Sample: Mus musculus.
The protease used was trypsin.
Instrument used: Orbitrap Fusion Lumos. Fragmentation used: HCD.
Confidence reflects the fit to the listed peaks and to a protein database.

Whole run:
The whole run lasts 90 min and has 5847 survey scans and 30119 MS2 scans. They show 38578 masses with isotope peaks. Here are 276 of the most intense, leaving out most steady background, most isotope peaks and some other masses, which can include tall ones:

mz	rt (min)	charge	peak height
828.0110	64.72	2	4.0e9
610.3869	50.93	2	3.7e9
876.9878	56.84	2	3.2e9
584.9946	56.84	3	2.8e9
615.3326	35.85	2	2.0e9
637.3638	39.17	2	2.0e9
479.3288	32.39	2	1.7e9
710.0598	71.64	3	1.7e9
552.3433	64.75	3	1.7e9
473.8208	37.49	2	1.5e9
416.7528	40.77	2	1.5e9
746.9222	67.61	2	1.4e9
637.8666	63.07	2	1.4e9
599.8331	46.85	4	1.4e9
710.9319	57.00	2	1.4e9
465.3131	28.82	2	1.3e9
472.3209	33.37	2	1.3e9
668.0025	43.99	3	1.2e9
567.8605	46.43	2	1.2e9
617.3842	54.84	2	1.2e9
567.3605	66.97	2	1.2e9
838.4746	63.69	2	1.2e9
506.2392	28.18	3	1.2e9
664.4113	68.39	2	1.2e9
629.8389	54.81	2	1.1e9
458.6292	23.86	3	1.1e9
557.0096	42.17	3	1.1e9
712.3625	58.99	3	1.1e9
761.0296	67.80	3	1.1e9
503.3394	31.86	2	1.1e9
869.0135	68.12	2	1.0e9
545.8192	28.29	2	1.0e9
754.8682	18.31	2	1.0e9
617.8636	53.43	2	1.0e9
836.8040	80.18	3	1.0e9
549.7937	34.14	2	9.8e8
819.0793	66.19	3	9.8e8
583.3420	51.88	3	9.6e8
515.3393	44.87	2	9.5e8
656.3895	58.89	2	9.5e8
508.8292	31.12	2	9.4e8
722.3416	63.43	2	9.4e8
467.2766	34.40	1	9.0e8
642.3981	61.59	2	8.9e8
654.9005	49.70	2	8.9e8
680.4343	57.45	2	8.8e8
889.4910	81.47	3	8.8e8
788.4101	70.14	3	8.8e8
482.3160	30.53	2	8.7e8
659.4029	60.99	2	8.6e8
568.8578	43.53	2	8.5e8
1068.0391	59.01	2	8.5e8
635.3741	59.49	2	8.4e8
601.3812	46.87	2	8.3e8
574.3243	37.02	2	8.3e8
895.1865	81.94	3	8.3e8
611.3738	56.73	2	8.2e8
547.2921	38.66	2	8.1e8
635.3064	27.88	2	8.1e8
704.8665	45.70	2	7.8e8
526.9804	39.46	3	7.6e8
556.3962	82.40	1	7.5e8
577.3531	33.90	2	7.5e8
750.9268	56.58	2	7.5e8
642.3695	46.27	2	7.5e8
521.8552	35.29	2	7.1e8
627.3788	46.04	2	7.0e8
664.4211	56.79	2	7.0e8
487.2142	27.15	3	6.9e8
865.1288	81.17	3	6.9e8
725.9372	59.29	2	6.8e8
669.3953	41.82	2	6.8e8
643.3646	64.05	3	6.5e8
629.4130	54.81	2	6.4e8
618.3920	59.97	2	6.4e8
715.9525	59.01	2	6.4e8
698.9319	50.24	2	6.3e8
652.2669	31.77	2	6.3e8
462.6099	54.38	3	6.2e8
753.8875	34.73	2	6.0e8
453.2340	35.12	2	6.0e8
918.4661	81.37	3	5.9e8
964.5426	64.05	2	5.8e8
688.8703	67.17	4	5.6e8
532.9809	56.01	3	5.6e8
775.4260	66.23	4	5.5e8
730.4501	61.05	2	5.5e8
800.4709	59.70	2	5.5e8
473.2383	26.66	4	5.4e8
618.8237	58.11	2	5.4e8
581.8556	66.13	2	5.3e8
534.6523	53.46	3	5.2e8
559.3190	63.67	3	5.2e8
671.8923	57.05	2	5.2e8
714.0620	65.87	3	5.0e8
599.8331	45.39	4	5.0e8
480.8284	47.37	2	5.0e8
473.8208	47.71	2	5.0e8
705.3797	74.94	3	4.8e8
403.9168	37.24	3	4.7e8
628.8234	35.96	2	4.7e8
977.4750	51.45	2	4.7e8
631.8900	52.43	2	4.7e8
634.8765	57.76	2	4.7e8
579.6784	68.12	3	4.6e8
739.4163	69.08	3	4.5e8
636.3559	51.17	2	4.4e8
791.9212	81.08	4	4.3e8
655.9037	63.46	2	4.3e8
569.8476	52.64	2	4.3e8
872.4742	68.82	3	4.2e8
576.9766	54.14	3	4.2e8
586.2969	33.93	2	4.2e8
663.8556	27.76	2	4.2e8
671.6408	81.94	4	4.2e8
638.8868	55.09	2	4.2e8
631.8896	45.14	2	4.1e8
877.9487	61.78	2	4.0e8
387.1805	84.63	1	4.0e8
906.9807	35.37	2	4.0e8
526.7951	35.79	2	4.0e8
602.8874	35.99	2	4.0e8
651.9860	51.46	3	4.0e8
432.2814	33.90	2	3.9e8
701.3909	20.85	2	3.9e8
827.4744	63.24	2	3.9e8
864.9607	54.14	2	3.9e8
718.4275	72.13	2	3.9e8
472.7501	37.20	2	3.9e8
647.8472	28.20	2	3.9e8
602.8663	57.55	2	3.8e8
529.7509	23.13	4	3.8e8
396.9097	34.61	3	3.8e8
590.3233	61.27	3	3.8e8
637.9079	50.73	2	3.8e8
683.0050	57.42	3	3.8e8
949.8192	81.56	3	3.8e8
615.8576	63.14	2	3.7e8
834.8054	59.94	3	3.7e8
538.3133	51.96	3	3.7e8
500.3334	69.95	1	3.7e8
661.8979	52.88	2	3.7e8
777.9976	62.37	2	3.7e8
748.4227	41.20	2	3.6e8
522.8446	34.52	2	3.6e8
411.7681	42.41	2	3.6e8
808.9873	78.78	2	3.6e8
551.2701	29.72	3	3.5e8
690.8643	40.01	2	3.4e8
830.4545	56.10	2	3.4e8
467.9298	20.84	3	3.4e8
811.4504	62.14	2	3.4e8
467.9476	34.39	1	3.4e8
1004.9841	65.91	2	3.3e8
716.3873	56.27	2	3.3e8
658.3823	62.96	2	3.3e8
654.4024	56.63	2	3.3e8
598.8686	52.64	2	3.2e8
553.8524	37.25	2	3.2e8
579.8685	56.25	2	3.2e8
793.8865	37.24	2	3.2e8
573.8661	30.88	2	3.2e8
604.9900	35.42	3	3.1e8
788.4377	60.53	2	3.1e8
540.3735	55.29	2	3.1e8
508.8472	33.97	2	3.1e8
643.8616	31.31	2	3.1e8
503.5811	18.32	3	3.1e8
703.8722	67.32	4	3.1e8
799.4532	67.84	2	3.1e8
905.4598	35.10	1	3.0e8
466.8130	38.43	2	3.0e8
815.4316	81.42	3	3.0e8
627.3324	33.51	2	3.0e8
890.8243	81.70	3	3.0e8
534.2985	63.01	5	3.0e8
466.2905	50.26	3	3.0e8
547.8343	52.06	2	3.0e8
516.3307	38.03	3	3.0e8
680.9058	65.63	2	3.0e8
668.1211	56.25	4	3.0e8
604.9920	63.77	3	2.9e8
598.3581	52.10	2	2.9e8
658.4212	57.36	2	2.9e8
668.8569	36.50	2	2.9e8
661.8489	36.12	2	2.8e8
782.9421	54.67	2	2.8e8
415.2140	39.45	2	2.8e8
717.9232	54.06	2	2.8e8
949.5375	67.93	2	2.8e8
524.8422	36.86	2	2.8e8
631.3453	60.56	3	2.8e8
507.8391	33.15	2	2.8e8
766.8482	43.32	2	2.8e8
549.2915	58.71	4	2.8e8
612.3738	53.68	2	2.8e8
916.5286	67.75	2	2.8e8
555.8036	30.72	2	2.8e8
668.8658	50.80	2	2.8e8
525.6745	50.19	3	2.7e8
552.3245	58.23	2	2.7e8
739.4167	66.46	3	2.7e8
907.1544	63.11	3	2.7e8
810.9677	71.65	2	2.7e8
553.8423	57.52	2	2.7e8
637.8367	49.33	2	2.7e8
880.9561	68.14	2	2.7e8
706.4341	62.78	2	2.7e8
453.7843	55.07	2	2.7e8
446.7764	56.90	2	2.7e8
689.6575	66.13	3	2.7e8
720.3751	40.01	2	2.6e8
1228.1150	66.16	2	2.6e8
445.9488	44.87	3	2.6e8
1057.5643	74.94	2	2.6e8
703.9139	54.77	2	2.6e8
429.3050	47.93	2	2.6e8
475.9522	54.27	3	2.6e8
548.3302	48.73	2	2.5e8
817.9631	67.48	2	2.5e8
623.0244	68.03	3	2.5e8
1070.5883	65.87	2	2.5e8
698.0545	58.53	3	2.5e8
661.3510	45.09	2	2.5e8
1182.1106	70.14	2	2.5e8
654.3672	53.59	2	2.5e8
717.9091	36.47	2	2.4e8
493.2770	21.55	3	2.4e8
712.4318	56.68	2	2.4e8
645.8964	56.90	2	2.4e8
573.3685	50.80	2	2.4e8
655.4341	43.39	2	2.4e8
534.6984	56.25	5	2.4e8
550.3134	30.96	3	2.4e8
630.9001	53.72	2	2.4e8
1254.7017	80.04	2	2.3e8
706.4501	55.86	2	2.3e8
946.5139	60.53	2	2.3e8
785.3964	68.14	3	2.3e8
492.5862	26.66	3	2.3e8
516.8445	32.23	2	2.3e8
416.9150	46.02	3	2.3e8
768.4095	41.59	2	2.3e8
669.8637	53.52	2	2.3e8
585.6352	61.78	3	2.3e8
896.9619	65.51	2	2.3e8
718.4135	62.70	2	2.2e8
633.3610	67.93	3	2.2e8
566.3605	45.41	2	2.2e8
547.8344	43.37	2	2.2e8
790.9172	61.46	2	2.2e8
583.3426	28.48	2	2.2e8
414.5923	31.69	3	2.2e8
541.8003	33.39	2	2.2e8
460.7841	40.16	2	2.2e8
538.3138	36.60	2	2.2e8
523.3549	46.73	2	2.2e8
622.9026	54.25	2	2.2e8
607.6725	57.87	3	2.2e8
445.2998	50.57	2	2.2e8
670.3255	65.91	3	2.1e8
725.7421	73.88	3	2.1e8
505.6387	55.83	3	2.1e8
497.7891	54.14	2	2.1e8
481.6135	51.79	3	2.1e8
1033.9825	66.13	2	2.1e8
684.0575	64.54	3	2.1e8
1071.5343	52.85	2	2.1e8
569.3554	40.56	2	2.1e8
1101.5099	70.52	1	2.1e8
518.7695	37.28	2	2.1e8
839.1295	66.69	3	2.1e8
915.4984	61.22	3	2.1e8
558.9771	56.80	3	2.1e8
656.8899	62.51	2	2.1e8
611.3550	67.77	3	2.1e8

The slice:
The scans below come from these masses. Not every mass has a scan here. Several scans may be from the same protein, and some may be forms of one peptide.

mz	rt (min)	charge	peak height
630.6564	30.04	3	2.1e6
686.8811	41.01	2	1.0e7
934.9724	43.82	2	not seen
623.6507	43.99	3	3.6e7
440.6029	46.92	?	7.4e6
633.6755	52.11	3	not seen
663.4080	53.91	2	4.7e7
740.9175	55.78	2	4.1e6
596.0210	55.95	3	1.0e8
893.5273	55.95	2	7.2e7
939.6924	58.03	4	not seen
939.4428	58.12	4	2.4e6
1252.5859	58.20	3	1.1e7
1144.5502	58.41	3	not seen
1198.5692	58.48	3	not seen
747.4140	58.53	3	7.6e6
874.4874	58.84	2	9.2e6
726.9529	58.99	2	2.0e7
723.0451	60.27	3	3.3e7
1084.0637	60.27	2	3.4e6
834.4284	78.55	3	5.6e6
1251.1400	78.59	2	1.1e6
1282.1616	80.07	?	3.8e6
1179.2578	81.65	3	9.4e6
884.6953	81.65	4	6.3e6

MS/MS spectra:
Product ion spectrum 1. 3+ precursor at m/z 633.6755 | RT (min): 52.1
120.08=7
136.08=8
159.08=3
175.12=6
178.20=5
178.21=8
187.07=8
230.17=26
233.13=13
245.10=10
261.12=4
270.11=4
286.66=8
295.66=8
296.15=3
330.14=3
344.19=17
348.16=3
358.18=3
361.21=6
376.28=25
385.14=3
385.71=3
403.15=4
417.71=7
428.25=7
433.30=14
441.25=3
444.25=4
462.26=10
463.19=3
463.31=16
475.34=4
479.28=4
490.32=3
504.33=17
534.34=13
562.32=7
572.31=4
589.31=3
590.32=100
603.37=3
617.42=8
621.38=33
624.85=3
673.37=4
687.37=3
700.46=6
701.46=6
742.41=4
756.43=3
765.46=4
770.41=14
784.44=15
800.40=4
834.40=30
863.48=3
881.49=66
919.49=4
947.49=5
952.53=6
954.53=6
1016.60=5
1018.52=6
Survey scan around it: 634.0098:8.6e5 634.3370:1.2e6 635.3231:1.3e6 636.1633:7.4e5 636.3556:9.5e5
Matched peaks: 136.08 imm. Y | 159.08 internal SA | 230.17 tag ion | 233.13 internal PY-CO | 245.10 internal PM(+15.99) | 261.12 internal PY | 330.14 internal PYS-H2O | 348.16 internal PYS | 358.18 internal PM(+15.99)I | 361.21 b_1 | 376.28 y_1 | 441.25 y_6++ | 444.25 b_2-H2O | 462.26 b_2 | 463.31 y_2 | 534.34 y_3 | 562.32 a_3 | 572.31 b_3-H2O | 590.32 b_3 | 603.37 y_4-H2O | 621.38 y_4 | 687.37 b_4 | 770.41 b_5-CH4SO | 784.44 y_5 | 834.40 b_5 | 863.48 y_6-H2O | 881.49 y_6 | 919.49 a_6 | 947.49 b_6 | 952.53 y_7 | 954.53 b_7-CH4SO | 1018.52 b_7
Rank 1: (+229.16)-MTQPM(+15.99)IAPYSASK(+229.16) [near certain, 99%]

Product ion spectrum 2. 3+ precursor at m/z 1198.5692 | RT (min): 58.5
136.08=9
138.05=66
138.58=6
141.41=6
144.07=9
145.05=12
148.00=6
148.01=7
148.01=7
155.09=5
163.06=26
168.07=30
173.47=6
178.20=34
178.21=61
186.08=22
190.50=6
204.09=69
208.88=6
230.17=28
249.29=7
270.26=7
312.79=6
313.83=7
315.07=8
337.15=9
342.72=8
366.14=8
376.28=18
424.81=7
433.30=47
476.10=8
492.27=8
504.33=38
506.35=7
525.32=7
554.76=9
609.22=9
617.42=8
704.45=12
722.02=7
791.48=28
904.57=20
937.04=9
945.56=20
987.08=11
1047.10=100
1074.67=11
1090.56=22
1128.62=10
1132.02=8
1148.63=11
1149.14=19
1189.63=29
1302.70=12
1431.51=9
Matched peaks: 138.05 HexNAc fragment oxonium | 144.07 HexNAc fragment oxonium | 168.07 HexNAc-2H2O oxonium | 186.08 HexNAc-H2O oxonium | 204.09 HexNAc oxonium | 230.17 tag ion | 366.14 HexHexNAc oxonium | 376.28 y_1 | 433.30 y_2 | 504.33 y_3 | 617.42 y_4 | 704.45 y_5 | 791.48 y_6 | 904.57 y_7 | 945.56 Y0++ | 1047.10 Y1++ | 1074.67 y_9 | 1148.63 Y2++ | 1149.14 Y2++ M+1
Rank 1: (+229.16)-QSN(+1702.58)GSIAVISSLAGK(+229.16) via the M+1 peak [very likely, 90%]

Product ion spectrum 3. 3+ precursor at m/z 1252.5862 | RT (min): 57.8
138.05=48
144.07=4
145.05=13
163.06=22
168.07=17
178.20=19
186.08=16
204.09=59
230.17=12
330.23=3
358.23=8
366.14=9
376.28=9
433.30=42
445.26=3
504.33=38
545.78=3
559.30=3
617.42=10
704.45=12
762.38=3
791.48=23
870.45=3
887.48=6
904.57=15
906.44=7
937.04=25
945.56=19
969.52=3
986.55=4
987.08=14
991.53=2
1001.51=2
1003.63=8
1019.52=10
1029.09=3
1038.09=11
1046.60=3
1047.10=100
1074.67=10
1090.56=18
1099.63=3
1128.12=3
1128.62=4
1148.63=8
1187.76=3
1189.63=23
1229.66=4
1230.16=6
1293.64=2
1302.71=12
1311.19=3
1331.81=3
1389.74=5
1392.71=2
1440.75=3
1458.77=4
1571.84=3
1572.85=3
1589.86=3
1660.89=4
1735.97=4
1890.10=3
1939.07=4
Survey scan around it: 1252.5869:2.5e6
Matched peaks: 138.05 HexNAc fragment oxonium | 144.07 HexNAc fragment oxonium | 168.07 HexNAc-2H2O oxonium | 186.08 HexNAc-H2O oxonium | 204.09 HexNAc oxonium | 230.17 tag ion | 330.23 a_1 | 358.23 b_1 | 366.14 HexHexNAc oxonium | 376.28 y_1 | 433.30 y_2 | 445.26 b_2 | 504.33 y_3 | 559.30 b_3 | 617.42 y_4 | 704.45 y_5 | 791.48 y_6 | 870.45 b_7-NH3 | 887.48 b_7 | 904.57 y_7 | 945.56 Y0++ | 969.52 b_8-NH3 | 986.55 b_8 | 1003.63 y_8 | 1047.10 Y1++ | 1074.67 y_9 | 1099.63 b_9 | 1148.63 Y2++ | 1187.76 y_10 | 1229.66 Y3++ | 1230.16 Y3++ M+1 | 1331.81 y_12 | 1890.10 Y0
Rank 1: (+229.16)-QSN(+1864.63)GSIAVISSLAGK(+229.16) via the M+1 peak [very likely, 90%]

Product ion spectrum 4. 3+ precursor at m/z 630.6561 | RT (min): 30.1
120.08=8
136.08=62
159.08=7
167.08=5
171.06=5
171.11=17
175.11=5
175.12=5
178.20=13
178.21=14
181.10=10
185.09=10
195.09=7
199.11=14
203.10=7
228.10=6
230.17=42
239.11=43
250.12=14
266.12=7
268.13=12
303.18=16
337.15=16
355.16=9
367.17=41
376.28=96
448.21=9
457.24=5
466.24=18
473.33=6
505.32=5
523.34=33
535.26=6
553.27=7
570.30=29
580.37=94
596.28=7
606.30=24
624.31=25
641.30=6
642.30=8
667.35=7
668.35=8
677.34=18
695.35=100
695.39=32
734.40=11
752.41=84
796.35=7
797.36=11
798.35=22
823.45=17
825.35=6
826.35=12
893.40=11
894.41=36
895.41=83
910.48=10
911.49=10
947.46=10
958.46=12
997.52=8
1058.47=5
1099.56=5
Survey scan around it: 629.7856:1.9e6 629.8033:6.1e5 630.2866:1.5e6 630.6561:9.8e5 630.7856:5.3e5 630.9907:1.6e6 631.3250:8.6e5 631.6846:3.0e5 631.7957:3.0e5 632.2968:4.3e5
Matched peaks: 120.08 imm. F | 159.08 internal SA | 171.11 internal PT-CO | 181.10 internal PT-H2O | 199.11 internal PT | 230.17 tag ion | 239.11 b_2 | 266.12 internal HQ | 367.17 b_3 | 376.28 y_1 | 466.24 b_4 | 523.34 y_2 | 535.26 b_5-H2O | 553.27 b_5 | 580.37 y_3 | 606.30 b_6-H2O | 624.31 b_6 | 667.35 a_7 | 677.34 b_7-H2O | 695.35 b_7 | 695.39 y_4 | 734.40 y_5-H2O | 752.41 y_5 | 823.45 y_6 | 910.48 y_7 | 911.49 y_7 M+1 | 997.52 y_8
Rank 1: THQVSAAPTSSAGDGFK(+229.16) [near certain, 99%]

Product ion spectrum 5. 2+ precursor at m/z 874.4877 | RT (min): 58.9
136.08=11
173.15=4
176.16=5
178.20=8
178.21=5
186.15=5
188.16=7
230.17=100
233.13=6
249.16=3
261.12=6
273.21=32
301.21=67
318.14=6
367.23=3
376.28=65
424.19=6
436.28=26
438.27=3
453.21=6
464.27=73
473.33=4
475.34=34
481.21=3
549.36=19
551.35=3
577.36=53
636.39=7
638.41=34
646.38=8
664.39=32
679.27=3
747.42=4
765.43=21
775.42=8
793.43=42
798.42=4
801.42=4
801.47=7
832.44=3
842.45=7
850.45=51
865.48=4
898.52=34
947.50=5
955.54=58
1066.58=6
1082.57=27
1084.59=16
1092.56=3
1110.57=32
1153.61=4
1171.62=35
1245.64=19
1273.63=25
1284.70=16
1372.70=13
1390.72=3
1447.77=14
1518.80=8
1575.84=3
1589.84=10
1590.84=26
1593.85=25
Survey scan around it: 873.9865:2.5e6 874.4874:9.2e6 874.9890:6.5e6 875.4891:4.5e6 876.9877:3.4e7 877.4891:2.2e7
Matched peaks: 136.08 imm. Y | 230.17 tag ion | 233.13 internal PY-CO | 261.12 internal PY | 273.21 a_1 | 301.21 b_1 | 318.14 internal GPY | 376.28 y_1 | 424.19 internal PYY | 436.28 a_2 | 464.27 b_2 | 475.34 y_2 | 481.21 internal GPYY | 549.36 a_3 | 577.36 b_3 | 636.39 a_4 | 638.41 y_3 | 646.38 b_4-H2O | 664.39 b_4 | 765.43 a_5 | 775.42 b_5-H2O | 793.43 b_5 | 801.47 y_4 | 832.44 b_6-H2O | 850.45 b_6 | 865.48 parent-H2O++ | 898.52 y_5 | 947.50 b_7 | 955.54 y_6 | 1066.58 y_7-H2O | 1082.57 a_8 | 1084.59 y_7 | 1092.56 b_8-H2O | 1110.57 b_8 | 1153.61 y_8-H2O | 1171.62 y_8 | 1245.64 a_9 | 1273.63 b_9 | 1284.70 y_9 | 1372.70 b_10 | 1447.77 y_10
Rank 1: (+229.16)-AYLSEGPYYVK(+229.16) [near certain, 99%]

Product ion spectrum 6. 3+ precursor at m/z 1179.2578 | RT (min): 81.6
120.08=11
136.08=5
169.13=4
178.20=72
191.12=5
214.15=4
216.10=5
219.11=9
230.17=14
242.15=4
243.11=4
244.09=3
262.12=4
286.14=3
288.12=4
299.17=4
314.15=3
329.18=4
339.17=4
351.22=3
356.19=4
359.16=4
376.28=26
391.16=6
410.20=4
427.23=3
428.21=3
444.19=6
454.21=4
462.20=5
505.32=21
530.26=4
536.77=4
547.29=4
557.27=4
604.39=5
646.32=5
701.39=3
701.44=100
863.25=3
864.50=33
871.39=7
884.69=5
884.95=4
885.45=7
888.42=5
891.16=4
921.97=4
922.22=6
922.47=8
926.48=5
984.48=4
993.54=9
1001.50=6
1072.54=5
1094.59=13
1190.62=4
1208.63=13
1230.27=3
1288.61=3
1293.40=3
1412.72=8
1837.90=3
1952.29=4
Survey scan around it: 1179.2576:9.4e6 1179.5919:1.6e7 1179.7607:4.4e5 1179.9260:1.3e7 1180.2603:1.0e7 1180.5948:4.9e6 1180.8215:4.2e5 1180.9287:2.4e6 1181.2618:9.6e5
Matched peaks: 120.08 imm. F | 136.08 imm. Y | 191.12 a_2 | 214.15 internal QL-CO | 216.10 internal NT | 219.11 b_2 | 230.17 tag ion | 242.15 internal QL | 243.11 internal NQ | 244.09 internal AGD | 262.12 internal FN | 286.14 internal GDI | 288.12 internal ATD | 299.17 internal IAN | 314.15 internal ANQ | 351.22 y_4++ | 356.19 internal NQL | 359.16 internal ATDA | 376.28 y_1 | 391.16 internal FAGD | 427.23 internal IANQ | 444.19 b_5-H2O | 462.20 b_5 | 505.32 y_2 | 557.27 b_6-H2O | 604.39 y_3 | 646.32 b_7 | 701.44 y_4 | 864.50 y_5 | 871.39 b_9-NH3 | 888.42 b_9 | 984.48 b_10-NH3 | 993.54 y_6 | 1001.50 b_10 | 1072.54 b_11 | 1094.59 y_7 | 1190.62 y_8-H2O | 1208.63 y_8 | 1288.61 b_13 | 1412.72 y_10
Rank 1: AFAGDIANQLATDAVQIFGGYGFNTEYPVEK(+229.16) [near certain, 99%]

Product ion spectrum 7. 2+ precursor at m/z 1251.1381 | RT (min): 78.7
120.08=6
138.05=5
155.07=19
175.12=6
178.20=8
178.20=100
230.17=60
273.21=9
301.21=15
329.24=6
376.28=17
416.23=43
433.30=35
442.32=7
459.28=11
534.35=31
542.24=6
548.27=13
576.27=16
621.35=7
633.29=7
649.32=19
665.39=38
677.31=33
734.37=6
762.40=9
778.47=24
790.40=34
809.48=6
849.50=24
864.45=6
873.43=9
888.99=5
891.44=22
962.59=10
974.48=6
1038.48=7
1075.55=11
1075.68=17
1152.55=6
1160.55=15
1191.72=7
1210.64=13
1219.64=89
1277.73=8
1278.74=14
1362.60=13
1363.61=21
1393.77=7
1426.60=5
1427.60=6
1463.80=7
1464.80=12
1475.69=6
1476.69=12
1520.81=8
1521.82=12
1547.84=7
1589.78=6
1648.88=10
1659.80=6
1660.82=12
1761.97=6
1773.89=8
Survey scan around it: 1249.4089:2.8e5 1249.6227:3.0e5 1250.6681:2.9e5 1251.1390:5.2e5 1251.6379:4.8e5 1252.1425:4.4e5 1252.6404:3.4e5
Matched peaks: 230.17 tag ion | 273.21 a_1 | 301.21 b_1 | 376.28 y_1 | 416.23 b_2 | 433.30 y_2 | 534.35 y_3 | 548.27 a_3 | 576.27 b_3 | 649.32 a_4 | 665.39 y_4 | 677.31 b_4 | 762.40 a_5 | 778.47 y_5 | 790.40 b_5 | 849.50 y_6 | 873.43 b_6-H2O | 891.44 b_6 | 962.59 y_7 | 974.48 b_7-CH4SO | 1038.48 b_7 | 1075.68 y_8 | 1160.55 b_9-CH4SO | 1277.73 y_10 | 1362.60 b_11-CH4SO | 1363.61 b_11-CH4SO M+1 | 1426.60 b_11 | 1427.60 b_11 M+1 | 1463.80 y_12 | 1464.80 y_12 M+1 | 1475.69 b_12-CH4SO | 1659.80 b_14-CH4SO
Rank 1: (+229.16)-ADC(+57.02)TITM(+15.99)ADSDLLALMTGK(+229.16) [near certain, 99%]

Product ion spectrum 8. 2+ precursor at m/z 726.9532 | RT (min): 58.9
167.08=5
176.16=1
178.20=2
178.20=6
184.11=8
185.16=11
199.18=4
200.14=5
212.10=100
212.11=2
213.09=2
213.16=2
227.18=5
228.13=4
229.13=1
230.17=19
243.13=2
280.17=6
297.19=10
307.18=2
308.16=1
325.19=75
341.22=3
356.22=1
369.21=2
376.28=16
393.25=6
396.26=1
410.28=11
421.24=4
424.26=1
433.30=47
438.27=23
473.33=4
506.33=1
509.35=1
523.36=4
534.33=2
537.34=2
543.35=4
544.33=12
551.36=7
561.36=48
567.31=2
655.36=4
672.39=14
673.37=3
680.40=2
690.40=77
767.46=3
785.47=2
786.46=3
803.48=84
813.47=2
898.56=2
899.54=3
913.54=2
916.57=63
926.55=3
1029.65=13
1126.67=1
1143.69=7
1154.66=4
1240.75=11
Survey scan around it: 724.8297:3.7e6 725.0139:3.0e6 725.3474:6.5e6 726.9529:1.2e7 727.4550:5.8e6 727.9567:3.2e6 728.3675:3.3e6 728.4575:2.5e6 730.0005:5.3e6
Matched peaks: nothing assigned
Rank 1: unknown

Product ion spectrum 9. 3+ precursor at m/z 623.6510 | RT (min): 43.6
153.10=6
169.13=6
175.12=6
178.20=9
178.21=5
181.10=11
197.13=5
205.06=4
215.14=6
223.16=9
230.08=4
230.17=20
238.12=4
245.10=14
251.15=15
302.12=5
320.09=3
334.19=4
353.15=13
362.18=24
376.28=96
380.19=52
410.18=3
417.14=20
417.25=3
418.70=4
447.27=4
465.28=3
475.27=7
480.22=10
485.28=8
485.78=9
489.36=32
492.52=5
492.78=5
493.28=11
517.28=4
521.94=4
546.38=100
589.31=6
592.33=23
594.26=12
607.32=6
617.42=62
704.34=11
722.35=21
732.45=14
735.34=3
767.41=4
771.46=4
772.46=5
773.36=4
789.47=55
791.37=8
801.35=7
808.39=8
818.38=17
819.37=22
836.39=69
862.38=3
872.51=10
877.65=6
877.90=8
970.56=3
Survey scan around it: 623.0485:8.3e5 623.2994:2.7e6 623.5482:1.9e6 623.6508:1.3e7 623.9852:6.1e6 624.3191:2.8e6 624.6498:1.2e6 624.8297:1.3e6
Matched peaks: 205.06 internal M(+15.99)G | 215.14 a_2 | 223.16 internal LH-CO | 230.08 internal ND | 230.17 tag ion | 245.10 internal PM(+15.99) | 251.15 internal LH | 302.12 internal PM(+15.99)G | 320.09 internal M(+15.99)GD | 362.18 b_3-H2O | 376.28 y_1 | 380.19 b_3 | 410.18 b_7-NH3++ | 417.14 internal PM(+15.99)GD | 418.70 b_7++ | 465.28 a_4 | 475.27 b_4-H2O | 480.22 internal HLND | 485.28 y_8-CH4SO++ | 485.78 y_8-CH4SO++ M+1 | 489.36 y_2 | 493.28 b_4 | 517.28 y_8++ | 546.38 y_3 | 589.31 b_5-H2O | 607.32 b_5 | 617.42 y_4 | 704.34 b_6-H2O | 722.35 b_6 | 732.45 y_5 | 771.46 y_6-H2O | 789.47 y_6 | 808.39 a_7 | 818.38 b_7-H2O | 836.39 b_7 | 872.51 y_7-CH4SO
Rank 1: ELHLNDNPM(+15.99)GDAGLK(+229.16) [very likely, 95%]

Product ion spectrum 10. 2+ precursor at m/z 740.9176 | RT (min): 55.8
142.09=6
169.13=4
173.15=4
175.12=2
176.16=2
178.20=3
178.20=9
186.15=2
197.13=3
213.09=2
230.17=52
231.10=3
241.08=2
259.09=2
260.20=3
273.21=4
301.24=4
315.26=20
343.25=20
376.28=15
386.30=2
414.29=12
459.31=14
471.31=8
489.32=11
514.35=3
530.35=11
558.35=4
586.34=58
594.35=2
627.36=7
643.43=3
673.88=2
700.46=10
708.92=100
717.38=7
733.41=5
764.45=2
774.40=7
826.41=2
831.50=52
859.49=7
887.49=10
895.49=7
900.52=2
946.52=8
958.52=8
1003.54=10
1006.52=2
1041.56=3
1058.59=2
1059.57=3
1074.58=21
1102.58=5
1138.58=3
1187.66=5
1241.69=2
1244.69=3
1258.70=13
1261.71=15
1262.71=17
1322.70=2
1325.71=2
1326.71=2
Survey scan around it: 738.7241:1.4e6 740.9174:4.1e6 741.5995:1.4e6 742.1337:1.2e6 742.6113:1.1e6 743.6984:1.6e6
Matched peaks: 230.17 tag ion | 315.26 a_1 | 343.25 b_1 | 376.28 y_1 | 386.30 a_2 | 414.29 b_2 | 459.31 y_2-CH4SO | 471.31 b_3 | 530.35 y_3-CH4SO | 558.35 a_4 | 586.34 b_4 | 594.35 y_3 | 643.43 y_4-CH4SO | 700.46 y_5-CH4SO | 708.92 parent-CH4SO++ | 717.38 b_5 | 764.45 y_5 | 774.40 b_6 | 831.50 y_6-CH4SO | 859.49 a_7 | 887.49 b_7 | 895.49 y_6 | 946.52 y_7-CH4SO | 958.52 b_8 | 1003.54 y_8-CH4SO | 1041.56 b_9-CH4SO | 1074.58 y_9-CH4SO | 1138.58 y_9
Rank 1: (+229.16)-IAGN(+0.98)MGLAM(+15.99)K(+229.16) [near certain, 99%]

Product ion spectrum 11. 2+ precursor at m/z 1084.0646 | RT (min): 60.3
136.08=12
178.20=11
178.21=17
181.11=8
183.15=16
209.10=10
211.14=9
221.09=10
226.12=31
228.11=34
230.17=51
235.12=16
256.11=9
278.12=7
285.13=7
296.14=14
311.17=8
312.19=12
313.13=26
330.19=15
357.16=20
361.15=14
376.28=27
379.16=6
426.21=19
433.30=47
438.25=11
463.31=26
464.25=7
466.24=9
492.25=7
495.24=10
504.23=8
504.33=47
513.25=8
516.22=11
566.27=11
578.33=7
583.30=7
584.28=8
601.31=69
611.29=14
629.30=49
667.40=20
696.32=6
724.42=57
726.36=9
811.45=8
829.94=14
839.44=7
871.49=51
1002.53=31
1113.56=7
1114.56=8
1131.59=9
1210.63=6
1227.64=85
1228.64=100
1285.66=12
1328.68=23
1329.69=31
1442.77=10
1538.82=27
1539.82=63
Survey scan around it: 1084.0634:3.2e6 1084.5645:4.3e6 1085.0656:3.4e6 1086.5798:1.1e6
Matched peaks: 136.08 imm. Y | 181.11 internal AH-CO | 183.15 internal PI-CO | 209.10 internal AH | 211.14 internal PI | 221.09 b_2 | 226.12 internal PQ | 230.17 tag ion | 235.12 internal HP | 278.12 internal SAH-H2O | 296.14 internal SAH | 312.19 internal PIT | 357.16 internal PQM | 376.28 y_1 | 433.30 y_2 | 464.25 a_5 | 492.25 b_5 | 504.23 internal PQMF | 504.33 y_3 | 583.30 b_11++ | 601.31 a_6 | 611.29 b_6-H2O | 629.30 b_6 | 667.40 y_4 | 724.42 y_5 | 726.36 b_7 | 811.45 a_8 | 839.44 b_8 | 871.49 y_6 | 1002.53 y_7 | 1113.56 y_8-NH3 | 1114.56 y_8-NH3 M+1 | 1227.64 y_9 | 1228.64 y_9 M+1 | 1328.68 y_10 | 1329.69 y_10 M+1 | 1538.82 y_12
Rank 1: YGLSAHPITPQMFGYAGK(+229.16) [near certain, 99%]

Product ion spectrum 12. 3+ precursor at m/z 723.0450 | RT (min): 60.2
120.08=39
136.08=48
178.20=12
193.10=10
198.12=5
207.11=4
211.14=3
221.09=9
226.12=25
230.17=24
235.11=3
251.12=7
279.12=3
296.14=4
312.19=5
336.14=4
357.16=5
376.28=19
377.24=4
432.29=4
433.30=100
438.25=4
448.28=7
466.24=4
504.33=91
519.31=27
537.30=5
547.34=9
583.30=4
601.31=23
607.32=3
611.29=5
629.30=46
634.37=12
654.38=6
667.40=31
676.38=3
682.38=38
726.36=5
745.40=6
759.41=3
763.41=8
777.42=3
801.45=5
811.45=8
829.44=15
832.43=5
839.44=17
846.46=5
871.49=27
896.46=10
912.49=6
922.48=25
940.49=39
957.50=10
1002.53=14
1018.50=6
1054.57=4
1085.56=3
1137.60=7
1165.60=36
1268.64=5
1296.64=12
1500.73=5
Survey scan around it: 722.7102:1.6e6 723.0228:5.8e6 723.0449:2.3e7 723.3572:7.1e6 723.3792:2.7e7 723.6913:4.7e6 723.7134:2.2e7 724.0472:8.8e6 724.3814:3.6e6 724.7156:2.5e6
Same neutral mass as scan 11, in a different charge state and at about the same time. Recurring here: scan 11's b_8, b_11++, y_1, y_2, y_3, y_4, y_6 and y_7.
Matched peaks: 120.08 imm. F | 136.08 imm. Y | 193.10 a_2 | 198.12 internal PQ-CO | 207.11 internal YA-CO | 211.14 internal PI | 221.09 b_2 | 226.12 internal PQ | 230.17 tag ion | 235.11 internal YA | 251.12 internal MF-CO | 279.12 internal MF | 296.14 internal SAH | 312.19 internal PIT | 336.14 internal MFG | 357.16 internal PQM | 376.28 y_1 | 433.30 y_2 | 504.33 y_3 | 537.30 internal PITPQ | 583.30 b_11++ | 601.31 a_6 | 611.29 b_6-H2O | 629.30 b_6 | 667.40 y_4 | 726.36 b_7 | 811.45 a_8 | 829.44 y_13-H2O++ | 839.44 b_8 | 871.49 y_6 | 912.49 a_9 | 922.48 b_9-H2O | 940.49 b_9 | 1002.53 y_7 | 1137.60 a_11 | 1165.60 b_11 | 1268.64 a_12 | 1296.64 b_12 | 1500.73 b_14
Rank 1: YGLSAHPITPQMFGYAGK(+229.16) [near certain, 99%]

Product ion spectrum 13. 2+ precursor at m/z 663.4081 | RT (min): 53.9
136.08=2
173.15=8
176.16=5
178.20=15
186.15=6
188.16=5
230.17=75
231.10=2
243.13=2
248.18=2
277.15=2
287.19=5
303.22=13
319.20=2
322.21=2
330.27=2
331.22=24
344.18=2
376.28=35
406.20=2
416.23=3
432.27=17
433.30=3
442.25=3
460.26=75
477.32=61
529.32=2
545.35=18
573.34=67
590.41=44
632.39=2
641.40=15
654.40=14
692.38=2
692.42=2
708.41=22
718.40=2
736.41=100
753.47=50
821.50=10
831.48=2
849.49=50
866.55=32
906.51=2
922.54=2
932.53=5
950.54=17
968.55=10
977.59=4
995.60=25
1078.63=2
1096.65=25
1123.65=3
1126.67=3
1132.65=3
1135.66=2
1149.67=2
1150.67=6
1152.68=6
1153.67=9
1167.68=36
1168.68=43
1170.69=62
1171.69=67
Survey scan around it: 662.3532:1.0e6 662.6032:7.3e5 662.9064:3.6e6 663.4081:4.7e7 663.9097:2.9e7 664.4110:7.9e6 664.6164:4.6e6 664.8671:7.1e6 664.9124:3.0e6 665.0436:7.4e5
Matched peaks: 136.08 imm. Y | 230.17 tag ion | 243.13 internal EL | 277.15 internal LY | 303.22 a_1 | 331.22 b_1 | 376.28 y_1 | 406.20 internal ELY | 432.27 a_2 | 442.25 b_2-H2O | 460.26 b_2 | 477.32 y_2 | 545.35 a_3 | 573.34 b_3 | 590.41 y_3 | 654.40 parent-H2O++ | 708.41 a_4 | 718.40 b_4-H2O | 736.41 b_4 | 753.47 y_4 | 821.50 a_5 | 831.48 b_5-H2O | 849.49 b_5 | 866.55 y_5 | 922.54 a_6 | 932.53 b_6-H2O | 950.54 b_6 | 977.59 y_6-H2O | 995.60 y_6
Rank 1: (+229.16)-TELYITK(+229.16) [near certain, 99%]

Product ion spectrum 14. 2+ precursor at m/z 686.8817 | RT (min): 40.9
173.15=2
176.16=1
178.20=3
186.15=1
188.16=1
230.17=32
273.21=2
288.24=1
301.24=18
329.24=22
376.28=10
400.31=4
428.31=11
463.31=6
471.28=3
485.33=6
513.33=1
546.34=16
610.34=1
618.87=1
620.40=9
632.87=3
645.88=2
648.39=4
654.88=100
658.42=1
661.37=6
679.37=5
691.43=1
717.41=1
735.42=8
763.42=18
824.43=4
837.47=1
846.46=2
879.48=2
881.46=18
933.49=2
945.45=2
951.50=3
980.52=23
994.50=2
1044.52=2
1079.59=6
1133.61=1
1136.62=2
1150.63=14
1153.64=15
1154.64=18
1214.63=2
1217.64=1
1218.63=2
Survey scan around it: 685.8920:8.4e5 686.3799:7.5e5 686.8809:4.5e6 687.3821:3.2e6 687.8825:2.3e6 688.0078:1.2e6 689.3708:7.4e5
Matched peaks: 230.17 tag ion | 301.24 a_1 | 329.24 b_1 | 376.28 y_1 | 400.31 a_2 | 428.31 b_2 | 463.31 y_2 | 485.33 b_3 | 546.34 y_3-CH4SO | 610.34 y_3 | 620.40 a_4 | 648.39 b_4 | 654.88 parent-CH4SO++ | 661.37 y_4-CH4SO | 735.42 a_5 | 763.42 b_5 | 824.43 y_5-CH4SO | 846.46 b_6-CH4SO | 881.46 y_6-CH4SO | 933.49 b_7-CH4SO | 945.45 y_6 | 980.52 y_7-CH4SO | 1044.52 y_7
Rank 1: (+229.16)-VVGYDM(+15.99)SK(+229.16) [near certain, 99%]

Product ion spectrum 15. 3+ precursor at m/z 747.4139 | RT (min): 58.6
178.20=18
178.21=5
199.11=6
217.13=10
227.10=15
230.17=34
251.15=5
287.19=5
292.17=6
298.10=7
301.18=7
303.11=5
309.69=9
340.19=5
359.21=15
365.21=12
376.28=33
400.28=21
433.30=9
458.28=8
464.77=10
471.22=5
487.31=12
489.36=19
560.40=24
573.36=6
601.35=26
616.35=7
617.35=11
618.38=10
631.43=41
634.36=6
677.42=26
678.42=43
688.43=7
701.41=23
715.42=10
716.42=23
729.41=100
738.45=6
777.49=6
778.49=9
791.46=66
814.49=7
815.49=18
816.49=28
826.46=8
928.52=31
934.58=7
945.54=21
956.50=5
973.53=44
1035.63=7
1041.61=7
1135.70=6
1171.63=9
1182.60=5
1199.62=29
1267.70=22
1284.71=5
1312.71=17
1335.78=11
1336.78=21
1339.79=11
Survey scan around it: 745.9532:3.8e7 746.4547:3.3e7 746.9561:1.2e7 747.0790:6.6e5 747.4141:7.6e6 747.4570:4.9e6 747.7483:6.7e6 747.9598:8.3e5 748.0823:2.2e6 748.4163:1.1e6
Matched peaks: 199.11 internal PE-CO | 227.10 internal PE | 230.17 tag ion | 251.15 internal LH | 287.19 b_1 | 298.10 internal HC(+57.02) | 303.11 internal C(+57.02)AA | 340.19 internal PEL | 376.28 y_1 | 400.28 b_2 | 464.77 y_6++ | 471.22 internal PFPE | 487.31 b_3 | 489.36 y_2 | 560.40 y_3 | 573.36 a_4 | 601.35 b_4 | 631.43 y_4 | 634.36 y_9++ | 701.41 a_5 | 729.41 b_5 | 791.46 y_5 | 826.46 b_6 | 928.52 y_6 | 945.54 a_7 | 956.50 b_7-NH3 | 973.53 b_7 | 1041.61 y_7 | 1171.63 a_9 | 1182.60 b_9-NH3 | 1199.62 b_9 | 1267.70 y_9 | 1284.71 a_10 | 1312.71 b_10
Rank 1: (+229.16)-GISNQPFPELHC(+57.02)AALK(+229.16) [near certain, 99%]
Another precursor seems to contribute: (+229.16)-EVTGVVPFGK(+229.16) (2+, m/z 745.95): 433.30 y_2 | 458.28 b_2 | 616.35 b_4 | 677.42 y_4 | 715.42 b_5 | 814.49 b_6

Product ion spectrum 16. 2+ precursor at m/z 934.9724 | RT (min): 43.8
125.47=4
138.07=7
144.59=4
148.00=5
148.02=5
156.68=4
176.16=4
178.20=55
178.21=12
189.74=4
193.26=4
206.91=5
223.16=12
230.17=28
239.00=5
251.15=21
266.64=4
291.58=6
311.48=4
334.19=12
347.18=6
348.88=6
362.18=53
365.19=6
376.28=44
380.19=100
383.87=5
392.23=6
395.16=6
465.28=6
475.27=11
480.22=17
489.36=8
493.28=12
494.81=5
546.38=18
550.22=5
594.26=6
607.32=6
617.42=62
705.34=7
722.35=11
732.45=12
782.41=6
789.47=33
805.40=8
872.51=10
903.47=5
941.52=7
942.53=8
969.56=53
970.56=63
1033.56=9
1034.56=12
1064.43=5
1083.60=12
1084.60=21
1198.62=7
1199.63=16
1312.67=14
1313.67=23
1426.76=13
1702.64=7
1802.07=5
Same neutral mass as scan 9, at another charge and at about the same time. Recurring here: scan 9's b_5, b_6, y_1, y_2, y_3, y_4, y_5 and y_6.
Matched peaks: 223.16 internal LH-CO | 230.17 tag ion | 251.15 internal LH | 362.18 b_3-H2O | 365.19 internal HLN | 376.28 y_1 | 380.19 b_3 | 465.28 a_4 | 475.27 b_4-H2O | 480.22 internal HLND | 489.36 y_2 | 493.28 b_4 | 546.38 y_3 | 607.32 b_5 | 617.42 y_4 | 722.35 b_6 | 732.45 y_5 | 789.47 y_6 | 805.40 y_13-NH3++ | 872.51 y_7-CH4SO | 969.56 y_8-CH4SO | 970.56 y_8-CH4SO M+1 | 1033.56 y_8 | 1034.56 y_8 M+1 | 1083.60 y_9-CH4SO | 1198.62 y_10-CH4SO | 1312.67 y_11-CH4SO | 1313.67 y_11-CH4SO M+1
Rank 1: ELHLNDNPM(+15.99)GDAGLK(+229.16) [very likely, 95%]

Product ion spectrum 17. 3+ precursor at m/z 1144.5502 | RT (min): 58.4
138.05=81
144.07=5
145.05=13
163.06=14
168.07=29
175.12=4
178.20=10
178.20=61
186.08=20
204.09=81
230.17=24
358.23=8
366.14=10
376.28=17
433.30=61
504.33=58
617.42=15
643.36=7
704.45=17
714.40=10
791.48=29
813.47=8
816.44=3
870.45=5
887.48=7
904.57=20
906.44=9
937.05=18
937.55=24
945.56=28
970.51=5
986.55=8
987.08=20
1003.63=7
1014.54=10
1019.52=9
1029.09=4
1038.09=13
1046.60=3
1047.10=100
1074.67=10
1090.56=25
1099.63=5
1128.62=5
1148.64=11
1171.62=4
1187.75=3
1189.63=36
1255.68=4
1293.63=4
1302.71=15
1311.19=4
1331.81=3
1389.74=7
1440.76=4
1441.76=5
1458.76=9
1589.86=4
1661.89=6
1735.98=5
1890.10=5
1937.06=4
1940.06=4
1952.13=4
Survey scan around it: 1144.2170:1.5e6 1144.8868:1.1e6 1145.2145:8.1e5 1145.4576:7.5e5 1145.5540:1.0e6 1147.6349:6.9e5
Matched peaks: 138.05 HexNAc fragment oxonium | 144.07 HexNAc fragment oxonium | 168.07 HexNAc-2H2O oxonium | 186.08 HexNAc-H2O oxonium | 204.09 HexNAc oxonium | 230.17 tag ion | 358.23 b_1 | 366.14 HexHexNAc oxonium | 376.28 y_1 | 433.30 y_2 | 504.33 y_3 | 617.42 y_4 | 704.45 y_5 | 791.48 y_6 | 816.44 b_6 | 870.45 b_7-NH3 | 887.48 b_7 | 904.57 y_7 | 945.56 Y0++ | 986.55 b_8 | 1003.63 y_8 | 1047.10 Y1++ | 1074.67 y_9 | 1099.63 b_9 | 1148.64 Y2++ | 1187.75 y_10 | 1255.68 b_11-H2O | 1331.81 y_12 | 1890.10 Y0
Rank 1: (+229.16)-QSN(+1540.53)GSIAVISSLAGK(+229.16) via the M+1 peak [very likely, 90%]

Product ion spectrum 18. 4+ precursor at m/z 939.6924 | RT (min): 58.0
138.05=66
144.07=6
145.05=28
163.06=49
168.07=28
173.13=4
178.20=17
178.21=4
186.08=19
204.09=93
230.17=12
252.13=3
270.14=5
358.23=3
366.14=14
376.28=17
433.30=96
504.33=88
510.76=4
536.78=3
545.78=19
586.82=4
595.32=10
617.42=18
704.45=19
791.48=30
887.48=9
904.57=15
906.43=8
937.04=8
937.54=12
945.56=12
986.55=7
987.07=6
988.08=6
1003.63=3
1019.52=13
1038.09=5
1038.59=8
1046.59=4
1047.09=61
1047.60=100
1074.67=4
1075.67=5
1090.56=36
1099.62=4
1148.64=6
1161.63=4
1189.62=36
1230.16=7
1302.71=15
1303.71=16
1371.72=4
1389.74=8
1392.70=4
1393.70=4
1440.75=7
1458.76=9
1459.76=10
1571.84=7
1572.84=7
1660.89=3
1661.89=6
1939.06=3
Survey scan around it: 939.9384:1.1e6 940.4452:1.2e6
Matched peaks: 138.05 HexNAc fragment oxonium | 144.07 HexNAc fragment oxonium | 168.07 HexNAc-2H2O oxonium | 186.08 HexNAc-H2O oxonium | 204.09 HexNAc oxonium | 230.17 tag ion | 358.23 b_1 | 366.14 HexHexNAc oxonium | 376.28 y_1 | 433.30 y_2 | 504.33 y_3 | 617.42 y_4 | 704.45 y_5 | 791.48 y_6 | 887.48 b_7 | 904.57 y_7 | 945.56 Y0++ | 986.55 b_8 | 1003.63 y_8 | 1047.09 Y1++ | 1047.60 Y1++ M+1 | 1074.67 y_9 | 1075.67 y_9 M+1 | 1099.62 b_9 | 1148.64 Y2++
Rank 1: (+229.16)-QSN(+1864.63)GSIAVISSLAGK(+229.16) via the M+1 peak [very likely, 90%]

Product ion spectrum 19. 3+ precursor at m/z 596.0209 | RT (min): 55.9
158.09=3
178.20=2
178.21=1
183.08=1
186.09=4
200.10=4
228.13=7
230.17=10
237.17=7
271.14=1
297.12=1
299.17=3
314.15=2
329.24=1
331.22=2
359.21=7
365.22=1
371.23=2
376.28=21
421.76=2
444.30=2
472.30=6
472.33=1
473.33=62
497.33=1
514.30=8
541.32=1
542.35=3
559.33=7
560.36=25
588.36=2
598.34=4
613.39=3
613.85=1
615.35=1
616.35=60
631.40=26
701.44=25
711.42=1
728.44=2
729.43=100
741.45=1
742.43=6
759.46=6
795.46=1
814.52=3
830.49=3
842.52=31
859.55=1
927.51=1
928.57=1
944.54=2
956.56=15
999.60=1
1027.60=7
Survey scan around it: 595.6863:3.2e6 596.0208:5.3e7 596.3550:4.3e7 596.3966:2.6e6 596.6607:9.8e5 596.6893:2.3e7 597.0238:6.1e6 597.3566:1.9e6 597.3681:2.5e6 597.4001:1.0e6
Matched peaks: 158.09 internal NA-CO | 186.09 internal NA | 200.10 internal AQ | 228.13 internal IN | 230.17 tag ion | 237.17 y_2++ | 271.14 internal AQA | 299.17 internal INA | 314.15 internal NAQ | 331.22 a_1 | 359.21 b_1 | 371.23 y_5-H2O++ | 376.28 y_1 | 444.30 a_2 | 472.30 b_2 | 473.33 y_2 | 541.32 b_3-H2O | 542.35 y_3-H2O | 559.33 b_3 | 560.36 y_3 | 588.36 a_4 | 598.34 b_4-H2O | 613.39 y_4-H2O | 616.35 b_4 | 631.40 y_4 | 701.44 a_5 | 711.42 b_5-H2O | 729.43 b_5 | 741.45 y_5-H2O | 742.43 y_5-NH3 | 759.46 y_5 | 814.52 a_6 | 830.49 y_6 | 842.52 b_6 | 927.51 y_7-NH3 | 928.57 a_7 | 944.54 y_7 | 956.56 b_7 | 999.60 a_8 | 1027.60 b_8
Rank 1: (+229.16)-EISGIINAQASPK(+229.16) [near certain, 99%]

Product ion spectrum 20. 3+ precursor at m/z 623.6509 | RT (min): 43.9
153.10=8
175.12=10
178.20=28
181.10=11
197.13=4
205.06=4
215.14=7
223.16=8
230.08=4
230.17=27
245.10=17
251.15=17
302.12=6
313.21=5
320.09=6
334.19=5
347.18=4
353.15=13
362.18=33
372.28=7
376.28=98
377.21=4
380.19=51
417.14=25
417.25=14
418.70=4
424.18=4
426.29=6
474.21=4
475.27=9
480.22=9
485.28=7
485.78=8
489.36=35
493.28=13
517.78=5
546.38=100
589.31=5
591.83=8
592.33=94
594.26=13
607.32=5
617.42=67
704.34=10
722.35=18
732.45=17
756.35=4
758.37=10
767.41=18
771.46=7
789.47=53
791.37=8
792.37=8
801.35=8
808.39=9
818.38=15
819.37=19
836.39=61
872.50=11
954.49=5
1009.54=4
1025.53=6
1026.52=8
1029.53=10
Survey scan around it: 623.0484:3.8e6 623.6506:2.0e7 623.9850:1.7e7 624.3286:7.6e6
The same precursor as scan 9 and at about the same time. Recurring here: that scan's b_7, b_7++, y_1, y_2, y_3, y_4, y_5 and y_6.
Matched peaks: 205.06 internal M(+15.99)G | 215.14 a_2 | 223.16 internal LH-CO | 230.08 internal ND | 230.17 tag ion | 245.10 internal PM(+15.99) | 251.15 internal LH | 302.12 internal PM(+15.99)G | 320.09 internal M(+15.99)GD | 362.18 b_3-H2O | 376.28 y_1 | 380.19 b_3 | 417.14 internal PM(+15.99)GD | 418.70 b_7++ | 475.27 b_4-H2O | 480.22 internal HLND | 489.36 y_2 | 493.28 b_4 | 546.38 y_3 | 589.31 b_5-H2O | 607.32 b_5 | 617.42 y_4 | 704.34 b_6-H2O | 722.35 b_6 | 732.45 y_5 | 771.46 y_6-H2O | 789.47 y_6 | 808.39 a_7 | 818.38 b_7-H2O | 819.37 b_7-NH3 | 836.39 b_7 | 872.50 y_7-CH4SO
Rank 1: ELHLNDNPM(+15.99)GDAGLK(+229.16) [very likely, 95%]

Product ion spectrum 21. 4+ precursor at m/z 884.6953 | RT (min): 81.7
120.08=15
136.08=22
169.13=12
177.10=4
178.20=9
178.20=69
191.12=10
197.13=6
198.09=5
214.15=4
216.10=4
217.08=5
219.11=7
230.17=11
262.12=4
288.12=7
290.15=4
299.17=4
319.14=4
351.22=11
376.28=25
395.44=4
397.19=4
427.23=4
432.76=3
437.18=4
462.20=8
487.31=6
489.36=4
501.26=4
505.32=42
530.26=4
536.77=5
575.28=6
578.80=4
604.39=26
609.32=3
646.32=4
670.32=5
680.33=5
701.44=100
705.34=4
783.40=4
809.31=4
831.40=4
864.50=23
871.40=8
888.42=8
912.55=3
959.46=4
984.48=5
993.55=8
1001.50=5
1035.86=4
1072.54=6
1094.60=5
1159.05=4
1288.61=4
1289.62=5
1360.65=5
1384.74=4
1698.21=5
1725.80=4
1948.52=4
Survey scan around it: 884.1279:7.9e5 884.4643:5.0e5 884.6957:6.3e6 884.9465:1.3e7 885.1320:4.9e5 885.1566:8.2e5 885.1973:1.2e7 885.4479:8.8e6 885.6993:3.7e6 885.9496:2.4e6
Same neutral mass as scan 6, at another charge and at about the same time. The peaks in common include that scan's y_1, y_2, y_3, y_4, y_4++, y_5, y_6 and y_7.
Matched peaks: 120.08 imm. F | 136.08 imm. Y | 169.13 internal PV-CO | 191.12 a_2 | 197.13 internal PV | 198.09 internal NT-H2O | 216.10 internal NT | 217.08 internal TD | 219.11 b_2 | 230.17 tag ion | 262.12 internal FN | 288.12 internal ATD | 290.15 b_3 | 299.17 internal IAN | 319.14 internal GFN | 351.22 y_4++ | 376.28 y_1 | 427.23 internal IANQ | 432.76 y_5++ | 462.20 b_5 | 487.31 y_2-H2O | 505.32 y_2 | 575.28 b_6 | 604.39 y_3 | 646.32 b_7 | 701.44 y_4 | 864.50 y_5 | 871.40 b_9-NH3 | 888.42 b_9 | 984.48 b_10-NH3 | 993.55 y_6 | 1001.50 b_10 | 1072.54 b_11 | 1094.60 y_7 | 1288.61 b_13 | 1289.62 b_13 M+1
Rank 1: AFAGDIANQLATDAVQIFGGYGFNTEYPVEK(+229.16) [near certain, 99%]

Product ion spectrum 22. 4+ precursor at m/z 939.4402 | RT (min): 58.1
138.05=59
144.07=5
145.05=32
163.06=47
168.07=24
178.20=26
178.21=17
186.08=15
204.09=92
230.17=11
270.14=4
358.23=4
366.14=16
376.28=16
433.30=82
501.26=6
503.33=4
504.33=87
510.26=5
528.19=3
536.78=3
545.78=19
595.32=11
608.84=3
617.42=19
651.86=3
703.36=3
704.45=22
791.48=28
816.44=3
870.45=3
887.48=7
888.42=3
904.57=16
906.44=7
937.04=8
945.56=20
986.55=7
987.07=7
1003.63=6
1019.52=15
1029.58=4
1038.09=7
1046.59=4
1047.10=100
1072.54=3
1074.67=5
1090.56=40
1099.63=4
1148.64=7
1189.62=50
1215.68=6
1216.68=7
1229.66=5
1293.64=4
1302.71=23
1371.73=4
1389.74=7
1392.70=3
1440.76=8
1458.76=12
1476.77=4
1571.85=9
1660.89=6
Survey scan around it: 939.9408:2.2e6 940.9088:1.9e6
Matched peaks: 138.05 HexNAc fragment oxonium | 144.07 HexNAc fragment oxonium | 168.07 HexNAc-2H2O oxonium | 186.08 HexNAc-H2O oxonium | 204.09 HexNAc oxonium | 230.17 tag ion | 358.23 b_1 | 366.14 HexHexNAc oxonium | 376.28 y_1 | 433.30 y_2 | 504.33 y_3 | 528.19 Hex2HexNAc oxonium | 617.42 y_4 | 703.36 b_5 | 704.45 y_5 | 791.48 y_6 | 816.44 b_6 | 870.45 b_7-NH3 | 887.48 b_7 | 904.57 y_7 | 945.56 Y0++ | 986.55 b_8 | 1003.63 y_8 | 1047.10 Y1++ | 1074.67 y_9 | 1099.63 b_9 | 1148.64 Y2++ | 1229.66 Y3++
Rank 1: (+229.16)-QSN(+1864.63)GSIAVISSLAGK(+229.16) [very likely, 90%]

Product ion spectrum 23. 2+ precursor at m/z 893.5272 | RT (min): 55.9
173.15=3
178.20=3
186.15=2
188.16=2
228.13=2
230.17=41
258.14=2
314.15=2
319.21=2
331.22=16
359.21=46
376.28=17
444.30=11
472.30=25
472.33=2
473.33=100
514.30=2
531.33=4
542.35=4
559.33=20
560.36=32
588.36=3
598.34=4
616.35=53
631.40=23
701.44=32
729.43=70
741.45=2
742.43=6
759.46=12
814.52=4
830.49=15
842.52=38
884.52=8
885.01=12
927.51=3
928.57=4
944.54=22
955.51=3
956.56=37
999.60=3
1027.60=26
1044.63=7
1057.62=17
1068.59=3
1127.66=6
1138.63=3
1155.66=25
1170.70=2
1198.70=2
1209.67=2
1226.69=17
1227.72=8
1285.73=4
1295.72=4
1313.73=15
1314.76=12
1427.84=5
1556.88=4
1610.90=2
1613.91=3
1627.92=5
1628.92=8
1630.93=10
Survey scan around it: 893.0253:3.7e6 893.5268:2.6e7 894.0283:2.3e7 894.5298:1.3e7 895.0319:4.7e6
Same neutral mass as scan 19, at another charge and at about the same time. Recurring here: that scan's b_8, y_1, y_2, y_3, y_4, y_5, y_6 and y_7.
Matched peaks: 228.13 internal IN | 230.17 tag ion | 258.14 internal ISG | 314.15 internal NAQ | 331.22 a_1 | 359.21 b_1 | 376.28 y_1 | 444.30 a_2 | 472.30 b_2 | 473.33 y_2 | 531.33 a_3 | 542.35 y_3-H2O | 559.33 b_3 | 560.36 y_3 | 588.36 a_4 | 598.34 b_4-H2O | 616.35 b_4 | 631.40 y_4 | 701.44 a_5 | 729.43 b_5 | 741.45 y_5-H2O | 742.43 y_5-NH3 | 759.46 y_5 | 814.52 a_6 | 830.49 y_6 | 842.52 b_6 | 884.52 parent-H2O++ | 885.01 parent-NH3++ | 927.51 y_7-NH3 | 928.57 a_7 | 944.54 y_7 | 956.56 b_7 | 999.60 a_8 | 1027.60 b_8 | 1057.62 y_8 | 1127.66 a_9 | 1138.63 b_9-NH3 | 1155.66 b_9 | 1170.70 y_9 | 1198.70 a_10 | 1209.67 b_10-NH3 | 1226.69 b_10 | 1227.72 y_10 | 1285.73 a_11 | 1295.72 b_11-H2O | 1313.73 b_11 | 1314.76 y_11 | 1427.84 y_12
Rank 1: (+229.16)-EISGIINAQASPK(+229.16) [near certain, 99%]

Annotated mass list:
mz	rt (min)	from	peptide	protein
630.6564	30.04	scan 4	THQVSAAPTSSAGDGFK(+229.16)	Scp2
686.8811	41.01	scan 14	(+229.16)-VVGYDM(+15.99)SK(+229.16)	Scp2
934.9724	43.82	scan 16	ELHLNDNPM(+15.99)GDAGLK(+229.16)	Rnh1
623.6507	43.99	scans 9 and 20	ELHLNDNPM(+15.99)GDAGLK(+229.16)	Rnh1
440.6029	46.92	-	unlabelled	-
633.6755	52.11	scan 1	(+229.16)-MTQPM(+15.99)IAPYSASK(+229.16)	Hsd11b1
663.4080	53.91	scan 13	(+229.16)-TELYITK(+229.16)	Hsd11b1
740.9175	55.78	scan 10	(+229.16)-IAGN(+0.98)MGLAM(+15.99)K(+229.16)	Scp2
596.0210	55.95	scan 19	(+229.16)-EISGIINAQASPK(+229.16)	Hsd11b1
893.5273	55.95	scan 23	(+229.16)-EISGIINAQASPK(+229.16)	Hsd11b1
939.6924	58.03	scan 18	(+229.16)-QSN(+1864.63)GSIAVISSLAGK(+229.16) via the M+1 peak	Hsd11b1
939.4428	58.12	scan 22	(+229.16)-QSN(+1864.63)GSIAVISSLAGK(+229.16)	Hsd11b1
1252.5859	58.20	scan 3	(+229.16)-QSN(+1864.63)GSIAVISSLAGK(+229.16) via the M+1 peak	Hsd11b1
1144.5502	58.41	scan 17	(+229.16)-QSN(+1540.53)GSIAVISSLAGK(+229.16) via the M+1 peak	Hsd11b1
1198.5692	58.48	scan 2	(+229.16)-QSN(+1702.58)GSIAVISSLAGK(+229.16) via the M+1 peak	Hsd11b1
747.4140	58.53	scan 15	(+229.16)-GISNQPFPELHC(+57.02)AALK(+229.16)	Psmd5
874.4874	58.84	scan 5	(+229.16)-AYLSEGPYYVK(+229.16)	Psmd5
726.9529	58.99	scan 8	unlabelled	-
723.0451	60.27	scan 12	YGLSAHPITPQMFGYAGK(+229.16)	Scp2
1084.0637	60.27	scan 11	YGLSAHPITPQMFGYAGK(+229.16)	Scp2
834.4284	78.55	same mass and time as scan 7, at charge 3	(+229.16)-ADC(+57.02)TITM(+15.99)ADSDLLALMTGK(+229.16)	Scp2
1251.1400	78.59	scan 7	(+229.16)-ADC(+57.02)TITM(+15.99)ADSDLLALMTGK(+229.16)	Scp2
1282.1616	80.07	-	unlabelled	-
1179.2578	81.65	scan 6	AFAGDIANQLATDAVQIFGGYGFNTEYPVEK(+229.16)	Acadm
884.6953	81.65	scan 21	AFAGDIANQLATDAVQIFGGYGFNTEYPVEK(+229.16)	Acadm

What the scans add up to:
- Scans 1, 2, 3, 13, 17, 18, 19, 22 and 23: 4 peptides of 11-beta-hydroxysteroid dehydrogenase 1 (Hsd11b1, P50172). These scans cover residues 160-187, 199-205 and 226-238 of its 292 residues.
- Scans 4, 7, 10, 11, 12 and 14: 5 peptides of Sterol carrier protein 2 (Scp2, P32020). These scans cover residues 151-168, 275-282, 416-432, 493-511 and 525-534 of its 547 residues.
- Scans 5 and 15: 2 peptides of 26S proteasome non-ATPase regulatory subunit 5 (Psmd5, Q8BJY1). These scans cover residues 401-416 and 483-493 of its 504 residues.